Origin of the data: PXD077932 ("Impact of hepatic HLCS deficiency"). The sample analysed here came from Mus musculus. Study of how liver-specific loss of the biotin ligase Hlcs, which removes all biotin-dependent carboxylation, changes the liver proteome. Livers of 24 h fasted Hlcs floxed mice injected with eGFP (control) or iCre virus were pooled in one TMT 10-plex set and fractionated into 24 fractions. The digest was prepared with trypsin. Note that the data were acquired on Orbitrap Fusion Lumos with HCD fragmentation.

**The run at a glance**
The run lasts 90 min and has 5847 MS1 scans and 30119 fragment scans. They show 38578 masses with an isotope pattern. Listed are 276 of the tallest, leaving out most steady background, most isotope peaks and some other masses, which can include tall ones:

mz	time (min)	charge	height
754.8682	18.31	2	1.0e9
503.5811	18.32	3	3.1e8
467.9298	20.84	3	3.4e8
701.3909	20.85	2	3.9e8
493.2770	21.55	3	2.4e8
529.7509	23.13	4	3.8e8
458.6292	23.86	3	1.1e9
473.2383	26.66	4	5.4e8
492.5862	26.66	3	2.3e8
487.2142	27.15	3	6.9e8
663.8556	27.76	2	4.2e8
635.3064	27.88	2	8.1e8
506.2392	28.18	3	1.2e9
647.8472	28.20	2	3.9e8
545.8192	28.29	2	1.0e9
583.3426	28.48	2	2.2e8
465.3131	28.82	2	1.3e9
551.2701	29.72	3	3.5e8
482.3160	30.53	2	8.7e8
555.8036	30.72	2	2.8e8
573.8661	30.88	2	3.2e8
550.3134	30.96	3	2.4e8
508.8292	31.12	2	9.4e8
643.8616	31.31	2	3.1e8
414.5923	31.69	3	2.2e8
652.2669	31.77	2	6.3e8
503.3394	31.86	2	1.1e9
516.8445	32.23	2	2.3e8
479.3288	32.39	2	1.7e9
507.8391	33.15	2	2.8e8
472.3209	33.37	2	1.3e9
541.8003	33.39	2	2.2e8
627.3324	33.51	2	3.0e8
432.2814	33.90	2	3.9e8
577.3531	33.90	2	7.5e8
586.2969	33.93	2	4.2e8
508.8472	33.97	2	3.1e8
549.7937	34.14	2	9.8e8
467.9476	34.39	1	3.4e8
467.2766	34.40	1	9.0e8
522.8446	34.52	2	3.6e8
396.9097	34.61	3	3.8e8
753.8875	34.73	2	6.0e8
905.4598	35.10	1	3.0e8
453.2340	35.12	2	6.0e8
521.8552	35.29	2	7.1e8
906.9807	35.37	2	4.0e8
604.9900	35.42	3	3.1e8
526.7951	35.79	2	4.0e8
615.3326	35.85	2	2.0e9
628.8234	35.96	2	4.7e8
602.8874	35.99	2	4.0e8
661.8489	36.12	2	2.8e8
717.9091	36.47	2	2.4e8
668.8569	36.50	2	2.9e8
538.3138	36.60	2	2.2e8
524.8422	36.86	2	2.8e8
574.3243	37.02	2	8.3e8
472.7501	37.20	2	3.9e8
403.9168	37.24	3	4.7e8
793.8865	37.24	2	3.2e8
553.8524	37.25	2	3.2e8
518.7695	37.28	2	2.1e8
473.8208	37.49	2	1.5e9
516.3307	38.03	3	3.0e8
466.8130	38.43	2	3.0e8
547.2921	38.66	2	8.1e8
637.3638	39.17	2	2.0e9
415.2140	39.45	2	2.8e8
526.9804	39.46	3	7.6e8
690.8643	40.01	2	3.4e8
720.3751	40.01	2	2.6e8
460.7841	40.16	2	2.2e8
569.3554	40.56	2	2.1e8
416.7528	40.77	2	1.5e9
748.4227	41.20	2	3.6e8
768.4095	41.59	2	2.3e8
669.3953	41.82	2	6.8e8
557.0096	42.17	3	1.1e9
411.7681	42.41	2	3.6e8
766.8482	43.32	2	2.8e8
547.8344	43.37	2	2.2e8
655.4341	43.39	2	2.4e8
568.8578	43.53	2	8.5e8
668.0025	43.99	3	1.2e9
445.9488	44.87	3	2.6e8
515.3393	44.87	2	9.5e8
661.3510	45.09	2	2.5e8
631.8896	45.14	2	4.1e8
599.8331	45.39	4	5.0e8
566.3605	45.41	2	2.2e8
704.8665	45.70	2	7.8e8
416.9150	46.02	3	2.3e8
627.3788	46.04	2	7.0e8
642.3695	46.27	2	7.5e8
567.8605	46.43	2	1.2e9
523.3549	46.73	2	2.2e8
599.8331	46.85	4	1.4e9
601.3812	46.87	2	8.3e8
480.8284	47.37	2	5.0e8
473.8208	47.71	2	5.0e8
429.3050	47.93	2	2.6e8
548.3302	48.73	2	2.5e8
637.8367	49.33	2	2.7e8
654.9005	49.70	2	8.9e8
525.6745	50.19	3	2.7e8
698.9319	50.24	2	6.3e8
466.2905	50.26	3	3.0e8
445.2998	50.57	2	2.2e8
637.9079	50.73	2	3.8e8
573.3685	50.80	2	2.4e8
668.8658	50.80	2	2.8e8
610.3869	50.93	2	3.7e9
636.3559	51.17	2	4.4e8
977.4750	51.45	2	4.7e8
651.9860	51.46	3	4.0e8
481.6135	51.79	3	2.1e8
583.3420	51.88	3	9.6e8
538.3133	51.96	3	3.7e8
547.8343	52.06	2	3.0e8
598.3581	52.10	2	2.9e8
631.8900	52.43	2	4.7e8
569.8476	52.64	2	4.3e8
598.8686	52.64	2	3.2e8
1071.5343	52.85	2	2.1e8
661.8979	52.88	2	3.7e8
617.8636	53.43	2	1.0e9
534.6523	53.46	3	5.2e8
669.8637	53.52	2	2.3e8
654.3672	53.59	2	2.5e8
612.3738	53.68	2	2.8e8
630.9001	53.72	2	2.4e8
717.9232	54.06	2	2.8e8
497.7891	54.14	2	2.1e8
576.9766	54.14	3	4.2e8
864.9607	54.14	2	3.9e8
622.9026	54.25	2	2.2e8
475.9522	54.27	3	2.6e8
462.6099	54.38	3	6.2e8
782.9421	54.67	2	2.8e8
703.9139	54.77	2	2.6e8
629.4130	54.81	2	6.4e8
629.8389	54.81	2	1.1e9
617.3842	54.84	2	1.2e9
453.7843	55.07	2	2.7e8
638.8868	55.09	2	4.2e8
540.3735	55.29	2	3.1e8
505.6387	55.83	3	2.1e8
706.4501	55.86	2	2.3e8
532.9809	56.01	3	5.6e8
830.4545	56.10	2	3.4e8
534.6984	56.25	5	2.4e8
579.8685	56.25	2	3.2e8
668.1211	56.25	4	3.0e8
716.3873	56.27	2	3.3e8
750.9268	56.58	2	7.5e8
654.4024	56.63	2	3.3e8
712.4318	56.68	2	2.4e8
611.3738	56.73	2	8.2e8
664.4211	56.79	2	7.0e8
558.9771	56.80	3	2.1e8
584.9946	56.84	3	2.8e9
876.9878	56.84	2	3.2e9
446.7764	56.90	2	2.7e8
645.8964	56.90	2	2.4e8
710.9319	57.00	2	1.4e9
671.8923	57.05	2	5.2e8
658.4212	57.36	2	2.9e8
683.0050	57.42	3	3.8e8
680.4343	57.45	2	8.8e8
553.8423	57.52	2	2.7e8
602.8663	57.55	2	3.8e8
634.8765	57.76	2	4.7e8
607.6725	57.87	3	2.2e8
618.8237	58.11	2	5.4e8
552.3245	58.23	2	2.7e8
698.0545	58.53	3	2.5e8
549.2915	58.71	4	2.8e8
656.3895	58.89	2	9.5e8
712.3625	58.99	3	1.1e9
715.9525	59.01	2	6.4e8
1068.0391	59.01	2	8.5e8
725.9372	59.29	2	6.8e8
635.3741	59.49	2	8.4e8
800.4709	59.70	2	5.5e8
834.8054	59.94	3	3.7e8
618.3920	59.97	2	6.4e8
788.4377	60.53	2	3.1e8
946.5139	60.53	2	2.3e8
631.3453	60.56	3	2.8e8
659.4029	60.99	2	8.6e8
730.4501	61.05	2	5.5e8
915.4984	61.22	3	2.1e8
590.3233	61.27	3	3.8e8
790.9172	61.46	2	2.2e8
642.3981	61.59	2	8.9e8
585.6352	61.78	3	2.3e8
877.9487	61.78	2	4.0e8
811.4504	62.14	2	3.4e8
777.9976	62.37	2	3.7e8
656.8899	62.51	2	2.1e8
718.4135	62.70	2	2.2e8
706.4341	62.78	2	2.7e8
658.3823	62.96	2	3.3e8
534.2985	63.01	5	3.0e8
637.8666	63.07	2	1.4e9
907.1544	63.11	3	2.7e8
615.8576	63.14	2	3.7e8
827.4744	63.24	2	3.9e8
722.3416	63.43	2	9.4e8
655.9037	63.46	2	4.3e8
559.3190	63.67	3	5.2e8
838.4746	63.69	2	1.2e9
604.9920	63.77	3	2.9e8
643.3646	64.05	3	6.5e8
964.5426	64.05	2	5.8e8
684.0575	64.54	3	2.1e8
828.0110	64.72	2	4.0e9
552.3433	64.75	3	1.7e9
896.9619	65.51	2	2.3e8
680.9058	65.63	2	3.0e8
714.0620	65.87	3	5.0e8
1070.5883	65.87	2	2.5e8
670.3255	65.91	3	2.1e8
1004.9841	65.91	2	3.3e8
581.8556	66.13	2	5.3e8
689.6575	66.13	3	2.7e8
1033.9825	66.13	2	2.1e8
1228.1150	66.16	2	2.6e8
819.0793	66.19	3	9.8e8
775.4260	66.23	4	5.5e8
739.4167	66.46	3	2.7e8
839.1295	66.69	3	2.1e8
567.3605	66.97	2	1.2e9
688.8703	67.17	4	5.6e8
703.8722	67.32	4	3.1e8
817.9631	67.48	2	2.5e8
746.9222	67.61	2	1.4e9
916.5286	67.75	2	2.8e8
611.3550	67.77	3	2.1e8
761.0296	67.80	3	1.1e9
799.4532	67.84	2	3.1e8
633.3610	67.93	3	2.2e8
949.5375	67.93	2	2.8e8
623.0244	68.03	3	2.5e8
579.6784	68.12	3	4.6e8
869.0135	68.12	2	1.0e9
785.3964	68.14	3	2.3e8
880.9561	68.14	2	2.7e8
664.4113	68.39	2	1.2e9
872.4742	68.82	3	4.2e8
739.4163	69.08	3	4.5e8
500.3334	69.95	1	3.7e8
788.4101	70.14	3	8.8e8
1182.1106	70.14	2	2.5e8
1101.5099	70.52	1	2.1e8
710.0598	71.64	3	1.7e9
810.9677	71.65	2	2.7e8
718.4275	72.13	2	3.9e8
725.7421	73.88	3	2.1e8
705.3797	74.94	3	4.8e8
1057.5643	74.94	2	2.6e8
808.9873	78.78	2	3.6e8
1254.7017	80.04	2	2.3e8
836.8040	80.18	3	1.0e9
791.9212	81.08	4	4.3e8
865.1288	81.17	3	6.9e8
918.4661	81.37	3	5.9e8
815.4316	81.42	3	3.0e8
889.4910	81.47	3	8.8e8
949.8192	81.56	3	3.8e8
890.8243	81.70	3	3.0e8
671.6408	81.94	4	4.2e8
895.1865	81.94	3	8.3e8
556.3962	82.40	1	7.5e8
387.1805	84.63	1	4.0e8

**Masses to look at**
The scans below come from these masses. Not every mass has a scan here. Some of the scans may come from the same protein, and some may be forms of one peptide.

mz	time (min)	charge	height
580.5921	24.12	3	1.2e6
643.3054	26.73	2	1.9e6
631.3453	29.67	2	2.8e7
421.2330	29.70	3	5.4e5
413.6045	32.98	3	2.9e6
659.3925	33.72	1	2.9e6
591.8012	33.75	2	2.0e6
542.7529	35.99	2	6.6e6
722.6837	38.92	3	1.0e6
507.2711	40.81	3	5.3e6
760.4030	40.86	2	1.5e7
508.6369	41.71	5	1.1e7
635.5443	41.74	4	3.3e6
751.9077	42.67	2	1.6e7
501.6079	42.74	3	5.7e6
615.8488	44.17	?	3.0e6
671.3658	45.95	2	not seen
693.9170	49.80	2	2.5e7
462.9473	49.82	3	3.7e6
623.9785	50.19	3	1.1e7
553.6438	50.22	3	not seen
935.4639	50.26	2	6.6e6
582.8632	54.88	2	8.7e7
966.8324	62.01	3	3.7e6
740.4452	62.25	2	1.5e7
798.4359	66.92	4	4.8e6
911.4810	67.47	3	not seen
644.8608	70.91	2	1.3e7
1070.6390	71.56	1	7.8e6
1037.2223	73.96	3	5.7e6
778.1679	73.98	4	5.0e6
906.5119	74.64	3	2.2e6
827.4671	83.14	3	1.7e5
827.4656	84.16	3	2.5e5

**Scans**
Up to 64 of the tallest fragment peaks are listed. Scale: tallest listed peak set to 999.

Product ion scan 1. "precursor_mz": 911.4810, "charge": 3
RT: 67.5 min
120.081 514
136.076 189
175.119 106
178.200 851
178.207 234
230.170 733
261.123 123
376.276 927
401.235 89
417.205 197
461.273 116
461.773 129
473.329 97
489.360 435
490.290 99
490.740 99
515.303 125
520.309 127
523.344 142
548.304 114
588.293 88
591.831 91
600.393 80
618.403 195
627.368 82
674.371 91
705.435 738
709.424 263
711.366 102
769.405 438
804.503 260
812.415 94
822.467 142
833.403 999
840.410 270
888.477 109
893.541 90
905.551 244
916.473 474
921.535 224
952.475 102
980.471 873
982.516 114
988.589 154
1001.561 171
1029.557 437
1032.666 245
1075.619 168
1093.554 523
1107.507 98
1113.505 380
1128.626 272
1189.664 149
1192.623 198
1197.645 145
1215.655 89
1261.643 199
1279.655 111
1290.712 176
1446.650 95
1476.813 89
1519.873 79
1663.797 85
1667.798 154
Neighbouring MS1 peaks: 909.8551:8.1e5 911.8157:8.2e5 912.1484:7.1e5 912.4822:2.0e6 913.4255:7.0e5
Ions assigned:
376.276 y1 +K(tmt)
489.360 y2 +L
618.403 y3 +E
705.435 y4 +S
804.503 y5 +V
905.551 y6 +T
490.290 b2 +(tmt)-M(ox)L
833.403 b6
980.471 b7 +F
1093.554 b8 +L
1192.623 b9 +V
1279.655 b10 +S
600.393 y3-H2O
988.589 y7-CH4SO
1075.619 y8-CH4SO
1189.664 y9-CH4SO
1290.712 y10-CH4SO
1476.813 y12-CH4SO
769.405 b6-CH4SO
916.473 b7-CH4SO
1029.557 b8-CH4SO
1128.626 b9-CH4SO
1215.655 b10-CH4SO
1261.643 b10-H2O
952.475 a7
120.081 immonium F
230.170 whole tag
Peptide candidates:
* (tmt)-M(ox)LGGNDFLVSVTNSM(ox)TVSELK(tmt) (confidence 0.99)

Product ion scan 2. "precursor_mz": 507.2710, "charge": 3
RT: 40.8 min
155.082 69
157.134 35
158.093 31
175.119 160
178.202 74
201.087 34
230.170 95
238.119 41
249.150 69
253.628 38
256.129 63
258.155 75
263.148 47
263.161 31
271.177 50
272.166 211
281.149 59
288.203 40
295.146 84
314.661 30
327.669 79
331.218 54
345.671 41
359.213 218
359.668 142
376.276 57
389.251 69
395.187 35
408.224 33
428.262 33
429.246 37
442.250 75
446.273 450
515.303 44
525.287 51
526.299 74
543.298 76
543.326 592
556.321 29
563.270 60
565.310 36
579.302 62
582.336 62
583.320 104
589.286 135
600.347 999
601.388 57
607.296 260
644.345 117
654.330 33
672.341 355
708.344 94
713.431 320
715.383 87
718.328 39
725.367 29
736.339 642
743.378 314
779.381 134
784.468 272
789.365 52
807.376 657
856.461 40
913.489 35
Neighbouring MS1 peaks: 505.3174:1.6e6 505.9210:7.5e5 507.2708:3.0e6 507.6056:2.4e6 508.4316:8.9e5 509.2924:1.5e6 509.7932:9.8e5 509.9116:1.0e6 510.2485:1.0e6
Ions assigned:
175.119 y1 +R
288.203 y2 +I
389.251 y3 +T
446.273 y4 +G
543.326 y5 +P
272.166 y5^2
600.347 y6 +G
713.431 y7 +L
784.468 y8 +A
359.213 b1 +(tmt)-E
607.296 b3 +M(ox)T
736.339 b4 +E
807.376 b5 +A
158.093 y1-NH3
271.177 y2-NH3
428.262 y4-H2O
429.246 y4-NH3
526.299 y5-NH3
263.161 y5-H2O^2
582.336 y6-H2O
583.320 y6-NH3
442.250 b2-CH4SO
543.298 b3-CH4SO
589.286 b3-H2O
672.341 b4-CH4SO
718.328 b4-H2O
743.378 b5-CH4SO
789.365 b5-H2O
856.461 b6-CH4SO
913.489 b7-CH4SO
331.218 a1
579.302 a3
708.344 a4
779.381 a5
155.082 int(GP)
201.087 int(EA)
238.119 int(PGT-H2O)
256.129 int(PGT)
230.170 whole tag
Peptide candidates:
* (tmt)-EM(ox)TEALGPGTIR (confidence 0.99)

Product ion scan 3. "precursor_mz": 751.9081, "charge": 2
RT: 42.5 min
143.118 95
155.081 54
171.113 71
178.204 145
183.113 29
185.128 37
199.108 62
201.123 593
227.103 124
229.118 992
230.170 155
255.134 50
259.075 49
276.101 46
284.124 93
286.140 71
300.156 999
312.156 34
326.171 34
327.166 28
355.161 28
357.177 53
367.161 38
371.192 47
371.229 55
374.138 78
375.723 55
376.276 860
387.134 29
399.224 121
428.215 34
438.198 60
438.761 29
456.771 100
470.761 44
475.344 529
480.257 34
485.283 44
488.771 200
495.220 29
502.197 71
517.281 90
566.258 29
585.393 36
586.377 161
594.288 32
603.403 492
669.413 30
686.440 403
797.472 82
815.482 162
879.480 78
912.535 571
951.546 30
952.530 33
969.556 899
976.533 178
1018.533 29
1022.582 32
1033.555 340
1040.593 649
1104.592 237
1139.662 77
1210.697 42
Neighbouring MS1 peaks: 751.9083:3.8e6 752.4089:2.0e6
Ions assigned:
376.276 y1 +K(tmt)
475.344 y2 +V
603.403 y3 +Q
879.480 y5 +EM(ox)
976.533 y6 +P
488.771 y6^2
1033.555 y7 +G
517.281 y7^2
1104.592 y8 +A
229.118 b2 +DL
300.156 b3 +A
399.224 b4 +V
585.393 y3-H2O
586.377 y3-NH3
686.440 y4-CH4SO
815.482 y5-CH4SO
912.535 y6-CH4SO
456.771 y6-CH4SO^2
480.257 y6-NH3^2
969.556 y7-CH4SO
485.283 y7-CH4SO^2
1040.593 y8-CH4SO
1139.662 y9-CH4SO
1210.697 y10-CH4SO
201.123 a2
371.229 a4
143.118 int(AV-CO)
155.081 int(GP)
171.113 int(AV)
185.128 int(LA)
199.108 int(PE-CO)
227.103 int(PE)
276.101 int(M(ox)Q)
284.124 int(GPE)
355.161 int(AGPE)
374.138 int(PEM(ox))
502.197 int(PEM(ox)Q)
230.170 whole tag
Peptide candidates:
* DLAVAGPEM(ox)QVK(tmt) (confidence 0.99)

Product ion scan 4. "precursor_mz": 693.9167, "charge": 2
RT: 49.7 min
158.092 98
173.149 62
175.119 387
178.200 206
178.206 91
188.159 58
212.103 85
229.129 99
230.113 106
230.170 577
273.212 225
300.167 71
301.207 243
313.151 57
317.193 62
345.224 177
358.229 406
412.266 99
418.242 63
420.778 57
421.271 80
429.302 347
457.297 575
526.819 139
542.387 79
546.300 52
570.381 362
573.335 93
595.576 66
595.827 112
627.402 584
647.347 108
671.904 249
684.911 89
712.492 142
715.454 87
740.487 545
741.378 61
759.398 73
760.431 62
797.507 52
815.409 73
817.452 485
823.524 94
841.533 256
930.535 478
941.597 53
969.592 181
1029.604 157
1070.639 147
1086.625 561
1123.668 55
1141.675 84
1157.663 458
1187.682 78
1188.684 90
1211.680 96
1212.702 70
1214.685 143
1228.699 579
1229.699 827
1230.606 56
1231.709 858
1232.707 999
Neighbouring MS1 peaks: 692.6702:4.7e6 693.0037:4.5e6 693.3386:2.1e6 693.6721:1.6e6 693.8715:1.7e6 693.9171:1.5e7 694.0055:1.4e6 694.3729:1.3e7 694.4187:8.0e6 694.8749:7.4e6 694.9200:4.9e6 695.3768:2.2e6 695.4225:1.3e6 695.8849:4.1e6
Ions assigned:
175.119 y1 +R
317.193 y3 +AA
418.242 y4 +T
546.300 y5 +Q
647.347 y6 +T
760.431 y7 +L
817.452 y8 +G
930.535 y9 +I
1029.604 y10 +V
1086.625 y11 +G
301.207 b1 +(tmt)-A
358.229 b2 +G
457.297 b3 +V
570.381 b4 +I
627.402 b5 +G
740.487 b6 +L
841.533 b7 +T
969.592 b8 +Q
1070.639 b9 +T
1141.675 b10 +A
158.092 y1-NH3
229.129 y2-NH3
300.167 y3-NH3
823.524 b7-H2O
1123.668 b10-H2O
273.212 a1
429.302 a3
542.387 a4
712.492 a6
941.597 a8
684.911 p-H2O^2
212.103 int(TQ-H2O)
230.113 int(TQ)
230.170 whole tag
Peptide candidates:
* (tmt)-AGVIGLTQTAAR (confidence 0.99)

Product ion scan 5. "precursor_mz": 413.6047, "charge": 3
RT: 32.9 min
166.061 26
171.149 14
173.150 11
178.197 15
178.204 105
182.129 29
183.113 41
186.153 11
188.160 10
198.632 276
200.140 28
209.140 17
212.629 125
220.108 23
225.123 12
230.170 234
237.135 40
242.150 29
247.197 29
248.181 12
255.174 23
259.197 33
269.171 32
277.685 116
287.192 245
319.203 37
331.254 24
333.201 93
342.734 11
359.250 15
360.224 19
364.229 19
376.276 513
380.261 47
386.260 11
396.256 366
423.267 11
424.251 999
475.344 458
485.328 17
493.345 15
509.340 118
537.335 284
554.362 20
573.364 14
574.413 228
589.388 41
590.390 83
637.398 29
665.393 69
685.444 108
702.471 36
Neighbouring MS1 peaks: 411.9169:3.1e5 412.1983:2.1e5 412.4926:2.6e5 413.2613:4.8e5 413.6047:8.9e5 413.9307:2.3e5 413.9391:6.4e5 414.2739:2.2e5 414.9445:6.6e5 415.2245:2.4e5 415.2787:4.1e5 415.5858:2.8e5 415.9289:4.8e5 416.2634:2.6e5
Ions assigned:
376.276 y1 +K(tmt)
475.344 y2 +V
574.413 y3 +V
702.471 y4 +Q
287.192 b1 +(tmt)-G
424.251 b2 +H
212.629 b2^2
537.335 b3 +L
269.171 b3^2
665.393 b4 +Q
333.201 b4^2
359.250 y1-NH3
685.444 y4-NH3
423.267 b6-H2O^2
259.197 a1
396.256 a2
509.340 a3
637.398 a4
242.150 int(LQ)
230.170 whole tag
Peptide candidates:
* (tmt)-GHLQVVK(tmt) (confidence 0.99)

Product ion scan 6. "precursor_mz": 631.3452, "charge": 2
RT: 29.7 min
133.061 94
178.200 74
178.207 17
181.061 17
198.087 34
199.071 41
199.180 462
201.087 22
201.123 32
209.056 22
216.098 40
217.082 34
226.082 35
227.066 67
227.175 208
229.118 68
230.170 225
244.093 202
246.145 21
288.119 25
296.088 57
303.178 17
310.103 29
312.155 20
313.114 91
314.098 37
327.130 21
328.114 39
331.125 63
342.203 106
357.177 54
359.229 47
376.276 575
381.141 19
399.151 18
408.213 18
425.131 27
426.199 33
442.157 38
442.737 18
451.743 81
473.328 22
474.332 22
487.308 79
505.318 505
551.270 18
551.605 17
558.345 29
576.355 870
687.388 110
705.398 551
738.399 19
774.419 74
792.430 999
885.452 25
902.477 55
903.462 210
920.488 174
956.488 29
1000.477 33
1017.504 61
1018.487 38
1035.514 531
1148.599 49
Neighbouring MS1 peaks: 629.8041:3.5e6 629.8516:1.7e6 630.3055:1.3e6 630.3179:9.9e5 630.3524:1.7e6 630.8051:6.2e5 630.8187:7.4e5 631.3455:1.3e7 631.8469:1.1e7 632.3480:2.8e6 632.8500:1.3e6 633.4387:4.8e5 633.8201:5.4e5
Ions assigned:
376.276 y1 +K(tmt)
505.318 y2 +E
576.355 y3 +A
705.398 y4 +E
792.430 y5 +S
920.488 y6 +Q
1035.514 y7 +D
1148.599 y8 +L
227.175 b2 +IL
342.203 b3 +D
487.308 y2-H2O
558.345 y3-H2O
687.388 y4-H2O
774.419 y5-H2O
902.477 y6-H2O
903.462 y6-NH3
451.743 y6-H2O^2
1017.504 y7-H2O
1018.487 y7-NH3
199.180 a2
198.087 int(QS-H2O)
199.071 int(SE-H2O)
201.087 int(EA)
201.123 int(LD-CO)
216.098 int(QS)
217.082 int(SE)
229.118 int(LD)
244.093 int(DQ)
288.119 int(SEA)
313.114 int(DQS-H2O)
331.125 int(DQS)
357.177 int(LDQ)
230.170 whole tag
Peptide candidates:
* ILDQSEAEK(tmt) (confidence 0.99)

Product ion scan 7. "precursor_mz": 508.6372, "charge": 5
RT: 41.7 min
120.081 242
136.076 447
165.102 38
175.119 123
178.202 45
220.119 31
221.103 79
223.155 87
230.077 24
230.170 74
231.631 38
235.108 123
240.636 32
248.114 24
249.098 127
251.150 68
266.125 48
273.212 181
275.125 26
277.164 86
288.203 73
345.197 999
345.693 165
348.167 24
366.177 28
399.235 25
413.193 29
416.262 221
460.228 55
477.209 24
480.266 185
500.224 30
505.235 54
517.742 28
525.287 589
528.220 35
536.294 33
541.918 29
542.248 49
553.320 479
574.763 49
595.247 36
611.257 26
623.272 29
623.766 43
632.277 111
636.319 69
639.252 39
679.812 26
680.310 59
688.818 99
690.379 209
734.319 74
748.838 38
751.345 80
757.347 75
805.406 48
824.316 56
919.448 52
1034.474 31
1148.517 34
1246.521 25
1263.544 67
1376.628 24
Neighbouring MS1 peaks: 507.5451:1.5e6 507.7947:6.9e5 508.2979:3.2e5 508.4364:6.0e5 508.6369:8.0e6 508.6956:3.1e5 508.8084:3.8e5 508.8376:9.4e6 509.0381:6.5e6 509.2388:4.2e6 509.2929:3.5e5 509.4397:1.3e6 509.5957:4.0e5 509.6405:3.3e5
Ions assigned:
175.119 y1 +R
288.203 y2 +L
416.262 y3 +Q
553.320 y4 +H
277.164 y4^2
690.379 y5 +H
345.693 y5^2
805.406 y6 +D
919.448 y7 +N
460.228 y7^2
1034.474 y8 +D
517.742 y8^2
1148.517 y9 +N
574.763 y9^2
1263.544 y10 +D
632.277 y10^2
1376.628 y11 +L
688.818 y11^2
757.347 y12^2 +H
505.235 y12^3
345.197 b1 +(tmt)-D
636.319 b3 +YQ
751.345 b4 +D
399.235 y3-NH3
536.294 y4-NH3
1246.521 y10-NH3
623.272 y10-H2O^2
623.766 y10-NH3^2
679.812 y11-H2O^2
680.310 y11-NH3^2
748.838 y12-NH3^2
734.319 b4-NH3
480.266 a2
223.155 int(HL-CO)
230.077 int(DN)
251.150 int(HL)
266.125 int(QH)
275.125 int(HH)
366.177 int(HLD)
413.193 int(FQH)
528.220 int(DFQH)
120.081 immonium F
136.076 immonium Y
230.170 whole tag
Peptide candidates:
* (tmt)-DYQDFQHLDNDNDHHQLR (confidence 0.99)

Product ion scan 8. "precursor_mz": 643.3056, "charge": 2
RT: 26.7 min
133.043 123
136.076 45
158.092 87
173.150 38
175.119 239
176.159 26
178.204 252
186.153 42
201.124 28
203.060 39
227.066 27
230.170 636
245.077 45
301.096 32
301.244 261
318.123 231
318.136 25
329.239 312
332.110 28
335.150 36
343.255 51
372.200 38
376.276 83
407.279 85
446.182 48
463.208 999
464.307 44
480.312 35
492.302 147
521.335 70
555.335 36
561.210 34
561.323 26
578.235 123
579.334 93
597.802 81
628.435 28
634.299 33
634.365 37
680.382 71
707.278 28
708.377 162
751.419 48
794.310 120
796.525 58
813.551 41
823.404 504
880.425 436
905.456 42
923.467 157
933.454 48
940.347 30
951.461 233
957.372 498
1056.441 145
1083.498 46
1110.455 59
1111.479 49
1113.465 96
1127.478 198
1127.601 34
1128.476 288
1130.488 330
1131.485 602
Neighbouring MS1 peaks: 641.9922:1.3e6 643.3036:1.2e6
Ions assigned:
175.119 y1 +R
335.150 y2 +C(cam)
463.208 y4 +GA
578.235 y5 +D
707.278 y6 +E
794.310 y7 +S
957.372 y8 +Y
329.239 b1 +(tmt)-V
492.302 b2 +Y
579.334 b3 +S
708.377 b4 +E
823.404 b5 +D
880.425 b6 +G
951.461 b7 +A
158.092 y1-NH3
318.123 y2-NH3
446.182 y4-NH3
561.210 y5-NH3
940.347 y8-NH3
561.323 b3-H2O
933.454 b7-H2O
301.244 a1
464.307 a2
680.382 a4
923.467 a7
634.299 p-H2O^2
227.066 int(ED-H2O)
245.077 int(ED)
332.110 int(SED)
133.043 immonium C(cam)
136.076 immonium Y
230.170 whole tag
Peptide candidates:
* (tmt)-VYSEDGAC(cam)R (confidence 0.99)

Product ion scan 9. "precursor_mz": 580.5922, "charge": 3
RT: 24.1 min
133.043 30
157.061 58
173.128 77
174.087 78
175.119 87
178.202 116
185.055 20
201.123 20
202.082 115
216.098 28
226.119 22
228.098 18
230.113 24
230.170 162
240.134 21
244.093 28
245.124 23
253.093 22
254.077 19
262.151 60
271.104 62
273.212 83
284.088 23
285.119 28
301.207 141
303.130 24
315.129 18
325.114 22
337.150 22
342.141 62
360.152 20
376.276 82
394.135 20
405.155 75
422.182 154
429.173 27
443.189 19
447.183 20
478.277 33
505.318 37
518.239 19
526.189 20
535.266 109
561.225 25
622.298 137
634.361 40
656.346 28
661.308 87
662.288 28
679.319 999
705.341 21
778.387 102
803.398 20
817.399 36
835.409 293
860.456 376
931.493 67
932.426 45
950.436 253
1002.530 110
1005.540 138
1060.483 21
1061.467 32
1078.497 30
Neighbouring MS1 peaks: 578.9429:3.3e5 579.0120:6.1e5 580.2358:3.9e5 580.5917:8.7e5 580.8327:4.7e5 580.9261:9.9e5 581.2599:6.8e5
Ions assigned:
175.119 y1 +R
262.151 y2 +S
422.182 y3 +C(cam)
535.266 y4 +L
622.298 y5 +S
679.319 y6 +G
778.387 y7 +V
835.409 y8 +G
950.436 y9 +D
1078.497 y10 +Q
202.082 b2 +NS
360.152 b4 +SA
447.183 b5 +S
561.225 b6 +N
245.124 y2-NH3
405.155 y3-NH3
518.239 y4-NH3
661.308 y6-H2O
662.288 y6-NH3
817.399 y8-H2O
932.426 y9-H2O
1060.483 y10-H2O
185.055 b2-NH3
271.104 b3-H2O
342.141 b4-H2O
429.173 b5-H2O
174.087 a2
173.128 int(SL-CO)
201.123 int(SL)
216.098 int(NT)
230.113 int(TQ)
244.093 int(QD)
285.119 int(SNT-H2O)
303.130 int(SNT)
133.043 immonium C(cam)
Peptide candidates:
* NSSASNTQDGVGSLC(cam)SR (confidence 0.99)

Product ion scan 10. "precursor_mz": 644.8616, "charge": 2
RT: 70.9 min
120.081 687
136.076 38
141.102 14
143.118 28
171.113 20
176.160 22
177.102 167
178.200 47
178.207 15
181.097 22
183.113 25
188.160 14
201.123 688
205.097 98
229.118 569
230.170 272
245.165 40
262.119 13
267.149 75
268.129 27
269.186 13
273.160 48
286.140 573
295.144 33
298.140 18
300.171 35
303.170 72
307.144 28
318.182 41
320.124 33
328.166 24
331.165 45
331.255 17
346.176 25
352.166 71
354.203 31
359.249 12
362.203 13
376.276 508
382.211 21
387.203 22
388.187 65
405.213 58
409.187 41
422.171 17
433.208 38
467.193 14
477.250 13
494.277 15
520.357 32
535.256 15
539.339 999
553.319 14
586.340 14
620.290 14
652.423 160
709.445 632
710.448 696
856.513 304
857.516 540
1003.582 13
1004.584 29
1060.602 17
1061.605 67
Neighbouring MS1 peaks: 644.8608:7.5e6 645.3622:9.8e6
Ions assigned:
376.276 y1 +K(tmt)
539.339 y2 +Y
652.423 y3 +I
709.445 y4 +G
856.513 y5 +F
1003.582 y6 +F
1060.602 y7 +G
229.118 b2 +DL
286.140 b3 +G
433.208 b4 +F
359.249 y1-NH3
268.129 b3-H2O
201.123 a2
405.213 a4
143.118 int(LG-CO)
171.113 int(LG)
177.102 int(GF-CO)
205.097 int(GF)
267.149 int(FF-CO)
295.144 int(FF)
318.182 int(LGF)
352.166 int(GFF)
409.187 int(GFFG)
120.081 immonium F
136.076 immonium Y
230.170 whole tag
Peptide candidates:
* DLGFFGIYK(tmt) (confidence 0.99)

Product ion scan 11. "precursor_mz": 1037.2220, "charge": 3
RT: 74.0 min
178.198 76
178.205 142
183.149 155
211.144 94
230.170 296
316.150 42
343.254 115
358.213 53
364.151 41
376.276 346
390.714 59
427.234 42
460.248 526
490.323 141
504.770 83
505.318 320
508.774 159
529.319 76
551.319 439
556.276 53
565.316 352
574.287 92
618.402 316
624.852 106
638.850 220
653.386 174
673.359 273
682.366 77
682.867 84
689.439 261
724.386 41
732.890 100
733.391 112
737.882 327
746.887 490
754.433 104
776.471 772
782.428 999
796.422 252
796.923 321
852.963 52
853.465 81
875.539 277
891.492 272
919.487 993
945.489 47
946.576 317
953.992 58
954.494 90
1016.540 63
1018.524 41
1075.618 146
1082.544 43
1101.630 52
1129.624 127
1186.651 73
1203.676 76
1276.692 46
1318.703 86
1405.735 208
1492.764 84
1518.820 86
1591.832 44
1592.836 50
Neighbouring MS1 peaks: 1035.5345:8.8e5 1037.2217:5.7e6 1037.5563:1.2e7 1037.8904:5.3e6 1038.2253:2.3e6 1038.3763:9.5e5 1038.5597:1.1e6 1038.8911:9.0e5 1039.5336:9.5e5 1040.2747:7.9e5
Ions assigned:
376.276 y1 +K(tmt)
505.318 y2 +E
618.402 y3 +L
689.439 y4 +A
776.471 y5 +S
875.539 y6 +V
946.576 y7 +A
1075.618 y8 +E
1203.676 y9 +Q
1318.703 y10 +D
1405.735 y11 +S
1518.820 y12 +I
343.254 b1 +(tmt)-L
490.323 b2 +F
653.386 b3 +Y
782.428 b4 +E
919.487 b5 +H
460.248 b5^2
1016.540 b6 +P
508.774 b6^2
1129.624 b7 +I
565.316 b7^2
1276.692 b8 +F
638.850 b8^2
682.366 b9^2 +S
1492.764 b10 +E
746.887 b10^2
1591.832 b11 +V
796.422 b11^2
852.963 b12^2 +I
953.992 b14^2 +SD
1082.544 b16^2 +QE
1186.651 y9-NH3
673.359 b9-H2O^2
737.882 b10-H2O^2
754.433 a4
891.492 a5
1101.630 a7
183.149 int(PI-CO)
211.144 int(PI)
316.150 int(SEV)
358.213 int(PIF)
364.151 int(FSE)
574.287 int(PIFSE)
230.170 whole tag
682.867 b9^2 isotope
796.923 b11^2 isotope
853.465 b12^2 isotope
954.494 b14^2 isotope
1592.836 b11 isotope
Peptide candidates:
* (tmt)-LFYEHPIFSEVISDQEAVSALEK(tmt) (confidence 0.99)

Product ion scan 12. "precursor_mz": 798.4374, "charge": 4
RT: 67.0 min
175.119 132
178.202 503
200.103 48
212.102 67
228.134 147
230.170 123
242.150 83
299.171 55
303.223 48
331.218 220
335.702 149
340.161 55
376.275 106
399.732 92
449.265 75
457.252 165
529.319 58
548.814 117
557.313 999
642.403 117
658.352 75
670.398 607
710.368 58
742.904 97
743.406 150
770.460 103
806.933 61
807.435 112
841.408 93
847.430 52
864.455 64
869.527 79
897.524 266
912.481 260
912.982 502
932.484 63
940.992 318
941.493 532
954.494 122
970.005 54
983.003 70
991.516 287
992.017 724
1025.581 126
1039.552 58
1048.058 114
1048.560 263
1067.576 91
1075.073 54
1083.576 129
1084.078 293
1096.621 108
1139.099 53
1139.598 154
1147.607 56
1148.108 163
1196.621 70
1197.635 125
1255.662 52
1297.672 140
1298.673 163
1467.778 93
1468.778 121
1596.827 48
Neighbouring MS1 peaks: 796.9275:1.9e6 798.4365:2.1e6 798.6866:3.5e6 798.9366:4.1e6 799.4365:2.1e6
Ions assigned:
175.119 y1 +R
457.252 y4 +PNA
742.904 y13^2
806.933 y14^2 +Q
912.481 y16^2 +PN
940.992 y17^2 +G
991.516 y18^2 +T
1048.058 y19^2 +L
1083.576 y20^2 +A
1147.607 y21^2 +Q
331.218 b1 +(tmt)-T
557.313 b3 +PE
670.398 b4 +I
897.524 b6 +QV
1025.581 b7 +Q
1096.621 b8 +A
710.368 y6-NH3
841.408 y7-NH3
954.494 y8-NH3
1067.576 y9-NH3
1196.621 y10-NH3
1297.672 y11-NH3
1467.778 y13-NH3
932.484 y17-NH3^2
983.003 y18-NH3^2
1039.552 y19-NH3^2
1075.073 y20-NH3^2
1139.099 y21-NH3^2
303.223 a1
529.319 a3
642.403 a4
869.527 a6
200.103 int(QA)
212.102 int(PN)
228.134 int(QV)
242.150 int(IQ)
299.171 int(VQA)
340.161 int(PNQ)
230.170 whole tag
743.406 y13^2 isotope
807.435 y14^2 isotope
912.982 y16^2 isotope
941.493 y17^2 isotope
1048.560 y19^2 isotope
1084.078 y20^2 isotope
1298.673 y11-NH3 isotope
1468.778 y13-NH3 isotope
Peptide candidates:
* (tmt)-TPEIQVQALTGPNQGITEILMNRPNAR (confidence 0.99)

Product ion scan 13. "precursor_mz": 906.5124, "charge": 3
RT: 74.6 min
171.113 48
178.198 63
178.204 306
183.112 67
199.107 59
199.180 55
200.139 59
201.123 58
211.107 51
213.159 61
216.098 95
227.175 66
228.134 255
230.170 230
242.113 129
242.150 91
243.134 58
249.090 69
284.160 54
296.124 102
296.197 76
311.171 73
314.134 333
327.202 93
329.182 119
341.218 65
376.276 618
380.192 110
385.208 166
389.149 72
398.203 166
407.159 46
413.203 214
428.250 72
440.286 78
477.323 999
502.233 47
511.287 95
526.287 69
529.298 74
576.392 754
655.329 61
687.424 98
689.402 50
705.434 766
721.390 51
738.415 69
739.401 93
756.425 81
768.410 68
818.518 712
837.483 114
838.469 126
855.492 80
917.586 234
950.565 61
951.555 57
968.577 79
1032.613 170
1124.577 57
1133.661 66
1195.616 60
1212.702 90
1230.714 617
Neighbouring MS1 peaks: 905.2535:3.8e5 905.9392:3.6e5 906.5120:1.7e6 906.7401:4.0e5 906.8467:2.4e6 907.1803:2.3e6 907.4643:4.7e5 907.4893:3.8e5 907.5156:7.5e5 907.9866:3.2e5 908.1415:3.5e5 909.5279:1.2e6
Ions assigned:
376.276 y1 +K(tmt)
477.323 y2 +T
576.392 y3 +V
705.434 y4 +E
818.518 y5 +L
917.586 y6 +V
1032.613 y7 +D
1133.661 y8 +T
1230.714 y9 +P
228.134 b2 +LN
329.182 b3 +T
529.298 b5 +SI
756.425 b7 +QV
855.492 b8 +V
968.577 b9 +L
687.424 y4-H2O
1212.702 y9-H2O
211.107 b2-NH3
311.171 b3-H2O
398.203 b4-H2O
511.287 b5-H2O
738.415 b7-H2O
739.401 b7-NH3
837.483 b8-H2O
838.469 b8-NH3
950.565 b9-H2O
951.555 b9-NH3
200.139 a2
171.113 int(PT-CO)
183.112 int(SI-H2O)
199.107 int(PT)
199.180 int(LL-CO)
201.123 int(SI)
213.159 int(VL)
216.098 int(NT)
227.175 int(LL)
242.150 int(IQ)
243.134 int(LE)
249.090 int(TM(ox))
296.124 int(PTD-H2O)
314.134 int(PTD)
327.202 int(QVV)
341.218 int(IQV)
407.159 int(SATM(ox))
413.203 int(PTDV)
428.250 int(SIQV)
440.286 int(IQVV)
526.287 int(PTDVL)
655.329 int(PTDVLE)
230.170 whole tag
Peptide candidates:
* LNTSIQVVLLSATM(ox)PTDVLEVTK(tmt) (confidence 0.99)

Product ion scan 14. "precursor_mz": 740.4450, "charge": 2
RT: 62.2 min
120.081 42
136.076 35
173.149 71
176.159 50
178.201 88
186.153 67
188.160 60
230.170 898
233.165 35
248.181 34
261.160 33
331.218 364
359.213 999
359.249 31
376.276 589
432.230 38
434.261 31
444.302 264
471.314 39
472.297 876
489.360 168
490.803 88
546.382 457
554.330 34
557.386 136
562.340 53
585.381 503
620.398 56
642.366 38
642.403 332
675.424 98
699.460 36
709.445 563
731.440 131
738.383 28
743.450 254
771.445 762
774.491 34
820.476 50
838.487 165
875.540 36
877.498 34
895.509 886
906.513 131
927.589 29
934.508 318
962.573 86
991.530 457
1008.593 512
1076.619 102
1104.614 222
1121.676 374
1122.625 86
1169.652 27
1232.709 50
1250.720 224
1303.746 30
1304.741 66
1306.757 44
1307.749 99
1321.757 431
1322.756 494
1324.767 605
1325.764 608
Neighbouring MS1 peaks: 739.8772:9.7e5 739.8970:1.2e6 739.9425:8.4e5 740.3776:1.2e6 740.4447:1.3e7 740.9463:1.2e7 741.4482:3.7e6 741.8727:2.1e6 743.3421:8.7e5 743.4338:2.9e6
Ions assigned:
376.276 y1 +K(tmt)
489.360 y2 +L
546.382 y3 +G
709.445 y4 +Y
838.487 y5 +E
895.509 y6 +G
1008.593 y7 +L
1121.676 y8 +L
359.213 b1 +(tmt)-E
472.297 b2 +L
585.381 b3 +L
642.403 b4 +G
771.445 b5 +E
934.508 b6 +Y
991.530 b7 +G
1104.614 b8 +L
359.249 y1-NH3
820.476 y5-H2O
877.498 y6-H2O
331.218 a1
444.302 a2
557.386 a3
743.450 a5
906.513 a6
1076.619 a8
731.440 p-H2O^2
136.076 immonium Y
230.170 whole tag
Peptide candidates:
* (tmt)-ELLGEYGLK(tmt) (confidence 0.99)

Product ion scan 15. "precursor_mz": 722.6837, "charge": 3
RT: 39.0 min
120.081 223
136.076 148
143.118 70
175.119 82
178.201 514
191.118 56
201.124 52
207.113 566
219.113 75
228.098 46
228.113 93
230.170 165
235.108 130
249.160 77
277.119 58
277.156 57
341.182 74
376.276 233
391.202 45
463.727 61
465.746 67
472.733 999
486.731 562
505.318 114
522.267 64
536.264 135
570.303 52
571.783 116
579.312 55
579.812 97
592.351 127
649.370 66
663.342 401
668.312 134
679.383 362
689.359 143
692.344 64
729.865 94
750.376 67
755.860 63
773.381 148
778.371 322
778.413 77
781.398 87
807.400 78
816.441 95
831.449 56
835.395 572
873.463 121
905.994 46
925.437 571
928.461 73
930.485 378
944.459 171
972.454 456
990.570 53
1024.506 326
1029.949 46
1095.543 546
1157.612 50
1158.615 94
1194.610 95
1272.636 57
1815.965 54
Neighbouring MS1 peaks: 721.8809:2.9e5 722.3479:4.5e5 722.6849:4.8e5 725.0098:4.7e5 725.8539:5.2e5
Ions assigned:
175.119 y1 +R
663.342 y6
925.437 y8 +FD
1024.506 y9 +V
1095.543 y10 +A
1194.610 y11 +V
277.156 b2 +YL
778.371 b6
835.395 b7 +G
972.454 b8 +H
486.731 b8^2
536.264 b9^2 +V
571.783 b10^2 +A
249.160 a2
750.376 a6
807.400 a7
944.459 a8
201.124 int(LS)
120.081 immonium F
136.076 immonium Y
Peptide candidates:
* YLSREEGHVAVFDATNTTR (confidence 0.90)

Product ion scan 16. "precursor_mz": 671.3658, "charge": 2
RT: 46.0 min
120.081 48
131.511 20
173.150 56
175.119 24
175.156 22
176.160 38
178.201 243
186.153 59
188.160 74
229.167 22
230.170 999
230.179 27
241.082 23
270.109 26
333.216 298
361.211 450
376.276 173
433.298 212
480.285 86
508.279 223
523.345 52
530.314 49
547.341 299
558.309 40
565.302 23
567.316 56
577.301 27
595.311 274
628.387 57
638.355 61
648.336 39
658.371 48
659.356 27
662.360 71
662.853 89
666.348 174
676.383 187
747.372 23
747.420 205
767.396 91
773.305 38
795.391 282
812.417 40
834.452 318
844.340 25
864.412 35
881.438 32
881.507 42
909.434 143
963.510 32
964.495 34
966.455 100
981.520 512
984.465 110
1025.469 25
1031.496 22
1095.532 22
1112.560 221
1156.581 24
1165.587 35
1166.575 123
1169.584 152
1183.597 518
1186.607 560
Ions assigned:
376.276 y1 +K(tmt)
433.298 y2 +G
547.341 y3 +N
676.383 y4 +E
747.420 y5 +A
834.452 y6 +S
981.520 y7 +F
361.211 b1 +(tmt)-M
508.279 b2 +F
595.311 b3 +S
666.348 b4 +A
795.391 b5 +E
909.434 b6 +N
966.455 b7 +G
530.314 y3-NH3
658.371 y4-H2O
659.356 y4-NH3
963.510 y7-H2O
964.495 y7-NH3
577.301 b3-H2O
648.336 b4-H2O
333.216 a1
480.285 a2
567.316 a3
638.355 a4
767.396 a5
881.438 a6
662.360 p-H2O^2
662.853 p-NH3^2
120.081 immonium F
230.170 whole tag
Peptide candidates:
* (tmt)-MFSAENGK(tmt) (confidence 0.99)

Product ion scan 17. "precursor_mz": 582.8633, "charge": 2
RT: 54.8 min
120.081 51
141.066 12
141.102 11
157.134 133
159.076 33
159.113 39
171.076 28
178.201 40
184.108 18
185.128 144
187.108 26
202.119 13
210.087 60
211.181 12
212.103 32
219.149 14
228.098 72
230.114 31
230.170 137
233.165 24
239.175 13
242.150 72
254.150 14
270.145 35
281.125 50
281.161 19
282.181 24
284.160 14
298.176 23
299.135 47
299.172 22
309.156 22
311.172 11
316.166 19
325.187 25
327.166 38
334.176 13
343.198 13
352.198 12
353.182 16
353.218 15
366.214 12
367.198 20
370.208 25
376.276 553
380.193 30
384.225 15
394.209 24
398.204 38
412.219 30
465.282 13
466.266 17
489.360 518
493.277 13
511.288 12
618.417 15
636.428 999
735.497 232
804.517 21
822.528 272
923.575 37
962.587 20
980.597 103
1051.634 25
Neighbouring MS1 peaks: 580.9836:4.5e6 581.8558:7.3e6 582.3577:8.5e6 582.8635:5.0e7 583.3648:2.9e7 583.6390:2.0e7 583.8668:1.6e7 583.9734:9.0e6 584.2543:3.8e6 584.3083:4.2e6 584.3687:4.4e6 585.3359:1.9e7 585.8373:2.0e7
Ions assigned:
376.276 y1 +K(tmt)
489.360 y2 +L
636.428 y3 +F
735.497 y4 +V
822.528 y5 +S
923.575 y6 +T
980.597 y7 +G
1051.634 y8 +A
185.128 b2 +LA
242.150 b3 +G
343.198 b4 +T
618.417 y3-H2O
804.517 y5-H2O
962.587 y7-H2O
325.187 b4-H2O
412.219 b5-H2O
511.288 b6-H2O
157.134 a2
141.066 int(GT-H2O)
159.076 int(GT)
159.113 int(SV-CO)
187.108 int(SV)
212.103 int(AGT-H2O)
230.114 int(AGT)
316.166 int(SVF-H2O)
334.176 int(SVF)
120.081 immonium F
230.170 whole tag
Peptide candidates:
* LAGTSVFLK(tmt) (confidence 0.99)

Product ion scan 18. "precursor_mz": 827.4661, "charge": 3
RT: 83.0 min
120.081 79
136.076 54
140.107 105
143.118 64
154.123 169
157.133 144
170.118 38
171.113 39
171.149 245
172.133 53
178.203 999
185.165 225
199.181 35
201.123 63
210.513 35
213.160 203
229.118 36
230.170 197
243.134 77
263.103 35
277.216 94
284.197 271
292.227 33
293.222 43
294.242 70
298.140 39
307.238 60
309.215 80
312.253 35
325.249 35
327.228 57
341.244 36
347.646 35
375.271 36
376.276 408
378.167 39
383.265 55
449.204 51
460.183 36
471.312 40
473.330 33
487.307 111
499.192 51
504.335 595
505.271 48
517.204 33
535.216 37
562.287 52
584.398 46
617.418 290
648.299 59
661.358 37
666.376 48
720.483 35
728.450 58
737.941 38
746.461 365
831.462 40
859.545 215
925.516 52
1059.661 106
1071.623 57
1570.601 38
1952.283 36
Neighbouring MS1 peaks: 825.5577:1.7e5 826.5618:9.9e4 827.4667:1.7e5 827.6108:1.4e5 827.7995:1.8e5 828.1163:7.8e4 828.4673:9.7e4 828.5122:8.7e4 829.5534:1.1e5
Ions assigned:
376.276 y1 +K(tmt)
504.335 y2 +Q
617.418 y3 +I
309.215 y3^2
746.461 y4 +E
859.545 y5 +L
1059.661 y7 +SI
213.160 b2 +VI
284.197 b3 +A
383.265 b4 +V
661.358 b6 +YD
831.462 b8 +LG
487.307 y2-NH3
728.450 y4-H2O
185.165 a2
143.118 int(AV-CO)
171.113 int(AV)
201.123 int(IS)
229.118 int(DL)
243.134 int(LE)
263.103 int(FD)
378.167 int(VYD)
449.204 int(AVYD)
120.081 immonium F
136.076 immonium Y
230.170 whole tag
Peptide candidates:
* VIAVYDLGGGTFDISILEIQK(tmt) (confidence 0.99)

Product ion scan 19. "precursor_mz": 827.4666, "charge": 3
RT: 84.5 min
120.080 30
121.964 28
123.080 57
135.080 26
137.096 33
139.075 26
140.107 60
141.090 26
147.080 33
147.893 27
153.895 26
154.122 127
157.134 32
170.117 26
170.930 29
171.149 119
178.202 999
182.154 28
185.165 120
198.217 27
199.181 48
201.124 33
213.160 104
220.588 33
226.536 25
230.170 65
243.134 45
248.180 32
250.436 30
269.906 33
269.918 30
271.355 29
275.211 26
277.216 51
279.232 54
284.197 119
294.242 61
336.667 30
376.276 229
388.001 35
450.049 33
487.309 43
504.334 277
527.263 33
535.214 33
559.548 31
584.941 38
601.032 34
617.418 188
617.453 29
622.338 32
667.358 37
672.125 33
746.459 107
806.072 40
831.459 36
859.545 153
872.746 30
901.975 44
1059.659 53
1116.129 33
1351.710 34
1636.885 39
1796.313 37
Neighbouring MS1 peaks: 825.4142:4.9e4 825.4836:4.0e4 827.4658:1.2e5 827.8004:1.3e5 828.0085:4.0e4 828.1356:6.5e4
The same precursor as scan 18, but 2 min later. Recurring here: scan 18's b3, b8, y1, y2, y3, y4, y5 and y7.
Ions assigned:
376.276 y1 +K(tmt)
504.334 y2 +Q
617.418 y3 +I
746.459 y4 +E
859.545 y5 +L
1059.659 y7 +SI
213.160 b2 +VI
284.197 b3 +A
831.459 b8
487.309 y2-NH3
185.165 a2
120.080 immonium F
230.170 whole tag
Peptide candidates:
* VIAVYDLGGGTFDISILEIQK(tmt) (confidence 0.90)

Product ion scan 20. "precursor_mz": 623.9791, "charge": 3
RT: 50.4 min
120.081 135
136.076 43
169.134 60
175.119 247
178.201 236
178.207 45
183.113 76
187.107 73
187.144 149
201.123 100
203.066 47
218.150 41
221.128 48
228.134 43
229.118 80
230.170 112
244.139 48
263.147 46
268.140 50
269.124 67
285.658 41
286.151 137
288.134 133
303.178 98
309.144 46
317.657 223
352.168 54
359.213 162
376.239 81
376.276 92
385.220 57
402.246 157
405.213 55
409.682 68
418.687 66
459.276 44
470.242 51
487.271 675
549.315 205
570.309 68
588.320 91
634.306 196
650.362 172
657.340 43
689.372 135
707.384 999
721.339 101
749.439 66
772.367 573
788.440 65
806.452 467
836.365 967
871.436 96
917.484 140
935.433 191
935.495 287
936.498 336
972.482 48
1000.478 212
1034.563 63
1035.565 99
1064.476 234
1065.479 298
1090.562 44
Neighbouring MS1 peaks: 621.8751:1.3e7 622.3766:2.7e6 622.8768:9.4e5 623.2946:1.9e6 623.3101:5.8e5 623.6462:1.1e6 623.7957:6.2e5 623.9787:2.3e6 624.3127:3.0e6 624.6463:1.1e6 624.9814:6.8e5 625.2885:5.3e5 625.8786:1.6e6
Ions assigned:
175.119 y1 +R
303.178 y2 +Q
402.246 y3 +V
549.315 y4 +F
650.362 y5 +T
707.384 y6 +G
806.452 y7 +V
935.495 y8 +E
1034.563 y9 +V
359.213 b1 +(tmt)-E
487.271 b2 +Q
634.306 b3 +M(ox)
721.339 b4 +S
836.365 b5 +D
935.433 b6 +V
1064.476 b7 +E
286.151 y2-NH3
385.220 y3-NH3
689.372 y6-H2O
788.440 y7-H2O
917.484 y8-H2O
470.242 b2-NH3
570.309 b3-CH4SO
657.340 b4-CH4SO
772.367 b5-CH4SO
871.436 b6-CH4SO
1000.478 b7-CH4SO
459.276 a2
201.123 int(VE-CO)
203.066 int(SD)
228.134 int(VQ)
229.118 int(VE)
405.213 int(VGTF)
120.081 immonium F
230.170 whole tag
936.498 y8 isotope
1065.479 b7 isotope
Peptide candidates:
* (tmt)-EQM(ox)SDVEVGTFVQR (confidence 0.99)

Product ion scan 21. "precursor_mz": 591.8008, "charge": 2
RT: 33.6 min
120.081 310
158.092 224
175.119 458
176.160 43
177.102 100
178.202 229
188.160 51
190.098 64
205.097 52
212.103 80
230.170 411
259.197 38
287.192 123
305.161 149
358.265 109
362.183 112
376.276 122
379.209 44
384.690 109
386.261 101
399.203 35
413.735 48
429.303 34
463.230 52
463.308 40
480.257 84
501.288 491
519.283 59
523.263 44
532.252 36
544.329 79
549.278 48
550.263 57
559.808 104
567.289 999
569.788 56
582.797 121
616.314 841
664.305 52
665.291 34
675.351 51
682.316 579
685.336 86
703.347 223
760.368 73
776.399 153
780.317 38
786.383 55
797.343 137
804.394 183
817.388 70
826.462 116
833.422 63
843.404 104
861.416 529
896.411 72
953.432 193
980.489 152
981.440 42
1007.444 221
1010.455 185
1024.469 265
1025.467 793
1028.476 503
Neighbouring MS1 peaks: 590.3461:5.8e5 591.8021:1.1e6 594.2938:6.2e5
Ions assigned:
175.119 y1 +R
379.209 y3 +GF
480.257 y4 +T
567.289 y5 +S
682.316 y6 +D
797.343 y7 +D
896.411 y8 +V
287.192 b1 +(tmt)-G
386.261 b2 +V
501.288 b3 +D
616.314 b4 +D
703.347 b5 +S
804.394 b6 +T
861.416 b7 +G
158.092 y1-NH3
305.161 y2-NH3
362.183 y3-NH3
463.230 y4-NH3
549.278 y5-H2O
550.263 y5-NH3
664.305 y6-H2O
665.291 y6-NH3
780.317 y7-NH3
685.336 b5-H2O
786.383 b6-H2O
843.404 b7-H2O
259.197 a1
358.265 a2
675.351 a5
776.399 a6
833.422 a7
582.797 p-H2O^2
177.102 int(GF-CO)
205.097 int(GF)
120.081 immonium F
230.170 whole tag
Peptide candidates:
* (tmt)-GVDDSTGFR (confidence 0.99)

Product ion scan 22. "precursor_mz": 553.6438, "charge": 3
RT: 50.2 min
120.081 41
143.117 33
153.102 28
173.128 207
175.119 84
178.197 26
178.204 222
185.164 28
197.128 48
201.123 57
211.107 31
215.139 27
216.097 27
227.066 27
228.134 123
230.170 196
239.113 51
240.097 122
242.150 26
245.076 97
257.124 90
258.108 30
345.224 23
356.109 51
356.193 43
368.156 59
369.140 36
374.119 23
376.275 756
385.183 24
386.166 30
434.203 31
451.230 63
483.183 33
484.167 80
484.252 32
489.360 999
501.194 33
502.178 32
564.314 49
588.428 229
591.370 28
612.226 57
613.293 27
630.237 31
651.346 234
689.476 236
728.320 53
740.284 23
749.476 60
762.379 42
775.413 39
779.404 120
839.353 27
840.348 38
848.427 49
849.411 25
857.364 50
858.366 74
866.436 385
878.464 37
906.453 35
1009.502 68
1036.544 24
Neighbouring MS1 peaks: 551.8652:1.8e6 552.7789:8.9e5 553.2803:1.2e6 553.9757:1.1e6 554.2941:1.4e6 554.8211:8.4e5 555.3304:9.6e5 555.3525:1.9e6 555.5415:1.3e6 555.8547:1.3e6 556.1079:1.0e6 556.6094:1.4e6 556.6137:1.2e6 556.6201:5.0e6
Ions assigned:
376.275 y1 +K(tmt)
489.360 y2 +L
588.428 y3 +V
689.476 y4 +T
228.134 b2 +VQ
356.193 b3 +Q
484.252 b4 +Q
613.293 b5 +E
728.320 b6 +D
857.364 b7 +E
211.107 b2-NH3
839.353 b7-H2O
173.128 int(TV-CO)
197.128 int(IT-H2O)
201.123 int(TV)
215.139 int(IT)
227.066 int(ED-H2O)
240.097 int(QE-H2O)
245.076 int(ED)
257.124 int(QQ)
258.108 int(QE)
356.109 int(EDE-H2O)
368.156 int(QQE-H2O)
374.119 int(EDE)
385.183 int(QQQ)
386.166 int(QQE)
501.194 int(QQED)
502.178 int(QEDE)
230.170 whole tag
Peptide candidates:
* VQQQEDEITVLK(tmt) (confidence 0.99)

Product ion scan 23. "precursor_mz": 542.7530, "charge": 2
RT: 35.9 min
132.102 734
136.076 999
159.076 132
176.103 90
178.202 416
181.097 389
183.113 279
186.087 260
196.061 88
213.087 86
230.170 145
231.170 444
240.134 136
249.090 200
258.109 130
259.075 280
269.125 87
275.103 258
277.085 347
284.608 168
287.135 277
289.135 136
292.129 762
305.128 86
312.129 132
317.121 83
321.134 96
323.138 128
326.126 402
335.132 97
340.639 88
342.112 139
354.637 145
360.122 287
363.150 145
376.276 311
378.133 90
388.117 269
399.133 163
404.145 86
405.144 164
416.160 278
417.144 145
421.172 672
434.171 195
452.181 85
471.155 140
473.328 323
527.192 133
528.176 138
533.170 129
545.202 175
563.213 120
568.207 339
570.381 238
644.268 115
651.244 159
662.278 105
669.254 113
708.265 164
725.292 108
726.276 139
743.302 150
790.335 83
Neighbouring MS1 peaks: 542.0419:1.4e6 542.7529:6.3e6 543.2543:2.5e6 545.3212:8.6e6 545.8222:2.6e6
Ions assigned:
132.102 y1 +L
231.170 y2 +V
292.129 b2 +YQ
421.172 b3 +E
568.207 b4 +M(ox)
669.254 b5 +T
726.276 b6 +G
275.103 b2-NH3
404.145 b3-NH3
651.244 b5-H2O
662.278 b6-CH4SO
708.265 b6-H2O
790.335 b7-CH4SO
269.125 int(TGQ-H2O)
287.135 int(TGQ)
360.122 int(EM(ox)T-H2O)
378.133 int(EM(ox)T)
405.144 int(QEM(ox))
434.171 int(M(ox)TGQ)
136.076 immonium Y
Peptide candidates:
* YQEM(ox)TGQVL (confidence 0.99)

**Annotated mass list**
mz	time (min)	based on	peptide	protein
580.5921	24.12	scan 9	NSSASNTQDGVGSLC(cam)SR	Pxn
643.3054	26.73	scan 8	(tmt)-VYSEDGAC(cam)R	Grb7
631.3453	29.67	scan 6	ILDQSEAEK(tmt)	Mvp
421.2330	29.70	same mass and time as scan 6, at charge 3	ILDQSEAEK(tmt)	Mvp
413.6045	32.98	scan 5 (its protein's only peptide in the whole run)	(tmt)-GHLQVVK(tmt)	Mib1 (rests on one peptide)
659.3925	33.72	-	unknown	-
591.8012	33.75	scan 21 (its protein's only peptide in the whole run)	(tmt)-GVDDSTGFR	Pde2a (rests on one peptide)
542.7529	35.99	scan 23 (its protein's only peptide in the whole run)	YQEM(ox)TGQVL	Thrsp (rests on one peptide)
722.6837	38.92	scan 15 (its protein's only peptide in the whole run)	YLSREEGHVAVFDATNTTR	Pfkfb1 (rests on one peptide)
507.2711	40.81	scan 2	(tmt)-EM(ox)TEALGPGTIR	Mvp
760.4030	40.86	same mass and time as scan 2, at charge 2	(tmt)-EM(ox)TEALGPGTIR	Mvp
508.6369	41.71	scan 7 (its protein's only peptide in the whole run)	(tmt)-DYQDFQHLDNDNDHHQLR	Asgr1 (rests on one peptide)
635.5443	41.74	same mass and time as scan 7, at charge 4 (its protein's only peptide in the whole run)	(tmt)-DYQDFQHLDNDNDHHQLR	Asgr1 (rests on one peptide)
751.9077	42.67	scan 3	DLAVAGPEM(ox)QVK(tmt)	Mvp
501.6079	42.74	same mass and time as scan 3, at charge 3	DLAVAGPEM(ox)QVK(tmt)	Mvp
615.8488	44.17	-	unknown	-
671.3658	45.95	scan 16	(tmt)-MFSAENGK(tmt)	Taldo1
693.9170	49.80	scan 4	(tmt)-AGVIGLTQTAAR	Hsd17b8
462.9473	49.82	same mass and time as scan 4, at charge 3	(tmt)-AGVIGLTQTAAR	Hsd17b8
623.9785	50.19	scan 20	(tmt)-EQM(ox)SDVEVGTFVQR	Echdc2
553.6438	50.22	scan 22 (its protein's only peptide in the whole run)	VQQQEDEITVLK(tmt)	Eml4 (rests on one peptide)
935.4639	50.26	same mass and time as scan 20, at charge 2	(tmt)-EQM(ox)SDVEVGTFVQR	Echdc2
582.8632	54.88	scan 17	LAGTSVFLK(tmt)	Sds
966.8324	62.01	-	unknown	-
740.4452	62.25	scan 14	(tmt)-ELLGEYGLK(tmt)	Isg15
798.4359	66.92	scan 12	(tmt)-TPEIQVQALTGPNQGITEILMNRPNAR	Echdc2
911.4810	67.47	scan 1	(tmt)-M(ox)LGGNDFLVSVTNSM(ox)TVSELK(tmt)	Isg15
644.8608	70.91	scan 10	DLGFFGIYK(tmt)	Slc25a13
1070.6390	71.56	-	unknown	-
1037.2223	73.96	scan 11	(tmt)-LFYEHPIFSEVISDQEAVSALEK(tmt)	Sds
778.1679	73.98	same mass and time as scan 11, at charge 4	(tmt)-LFYEHPIFSEVISDQEAVSALEK(tmt)	Sds
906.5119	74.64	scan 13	LNTSIQVVLLSATM(ox)PTDVLEVTK(tmt)	Eif4a2
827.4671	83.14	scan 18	VIAVYDLGGGTFDISILEIQK(tmt)	Hspa9
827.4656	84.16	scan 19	VIAVYDLGGGTFDISILEIQK(tmt)	Hspa9

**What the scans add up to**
- Scans 1 and 14: 2 peptides of Ubiquitin-like protein ISG15 (Isg15, Q64339). These scans cover residues 9-29 and 133-141 of its 161 residues.
- Scans 2, 3 and 6: 3 peptides of Major vault protein (Mvp, Q9EQK5). These scans cover residues 693-701 and 797-820 of its 861 residues.
- Scans 11 and 17: 2 peptides of L-serine dehydratase/L-threonine deaminase (Sds, Q8VBT2). These scans cover residues 22-30 and 235-257 of its 327 residues.
- Scans 12 and 20: 2 peptides of Enoyl-CoA hydratase domain-containing protein 2, mitochondrial (Echdc2, Q3TLP5). These scans cover residues 31-57 and 104-117 of its 296 residues.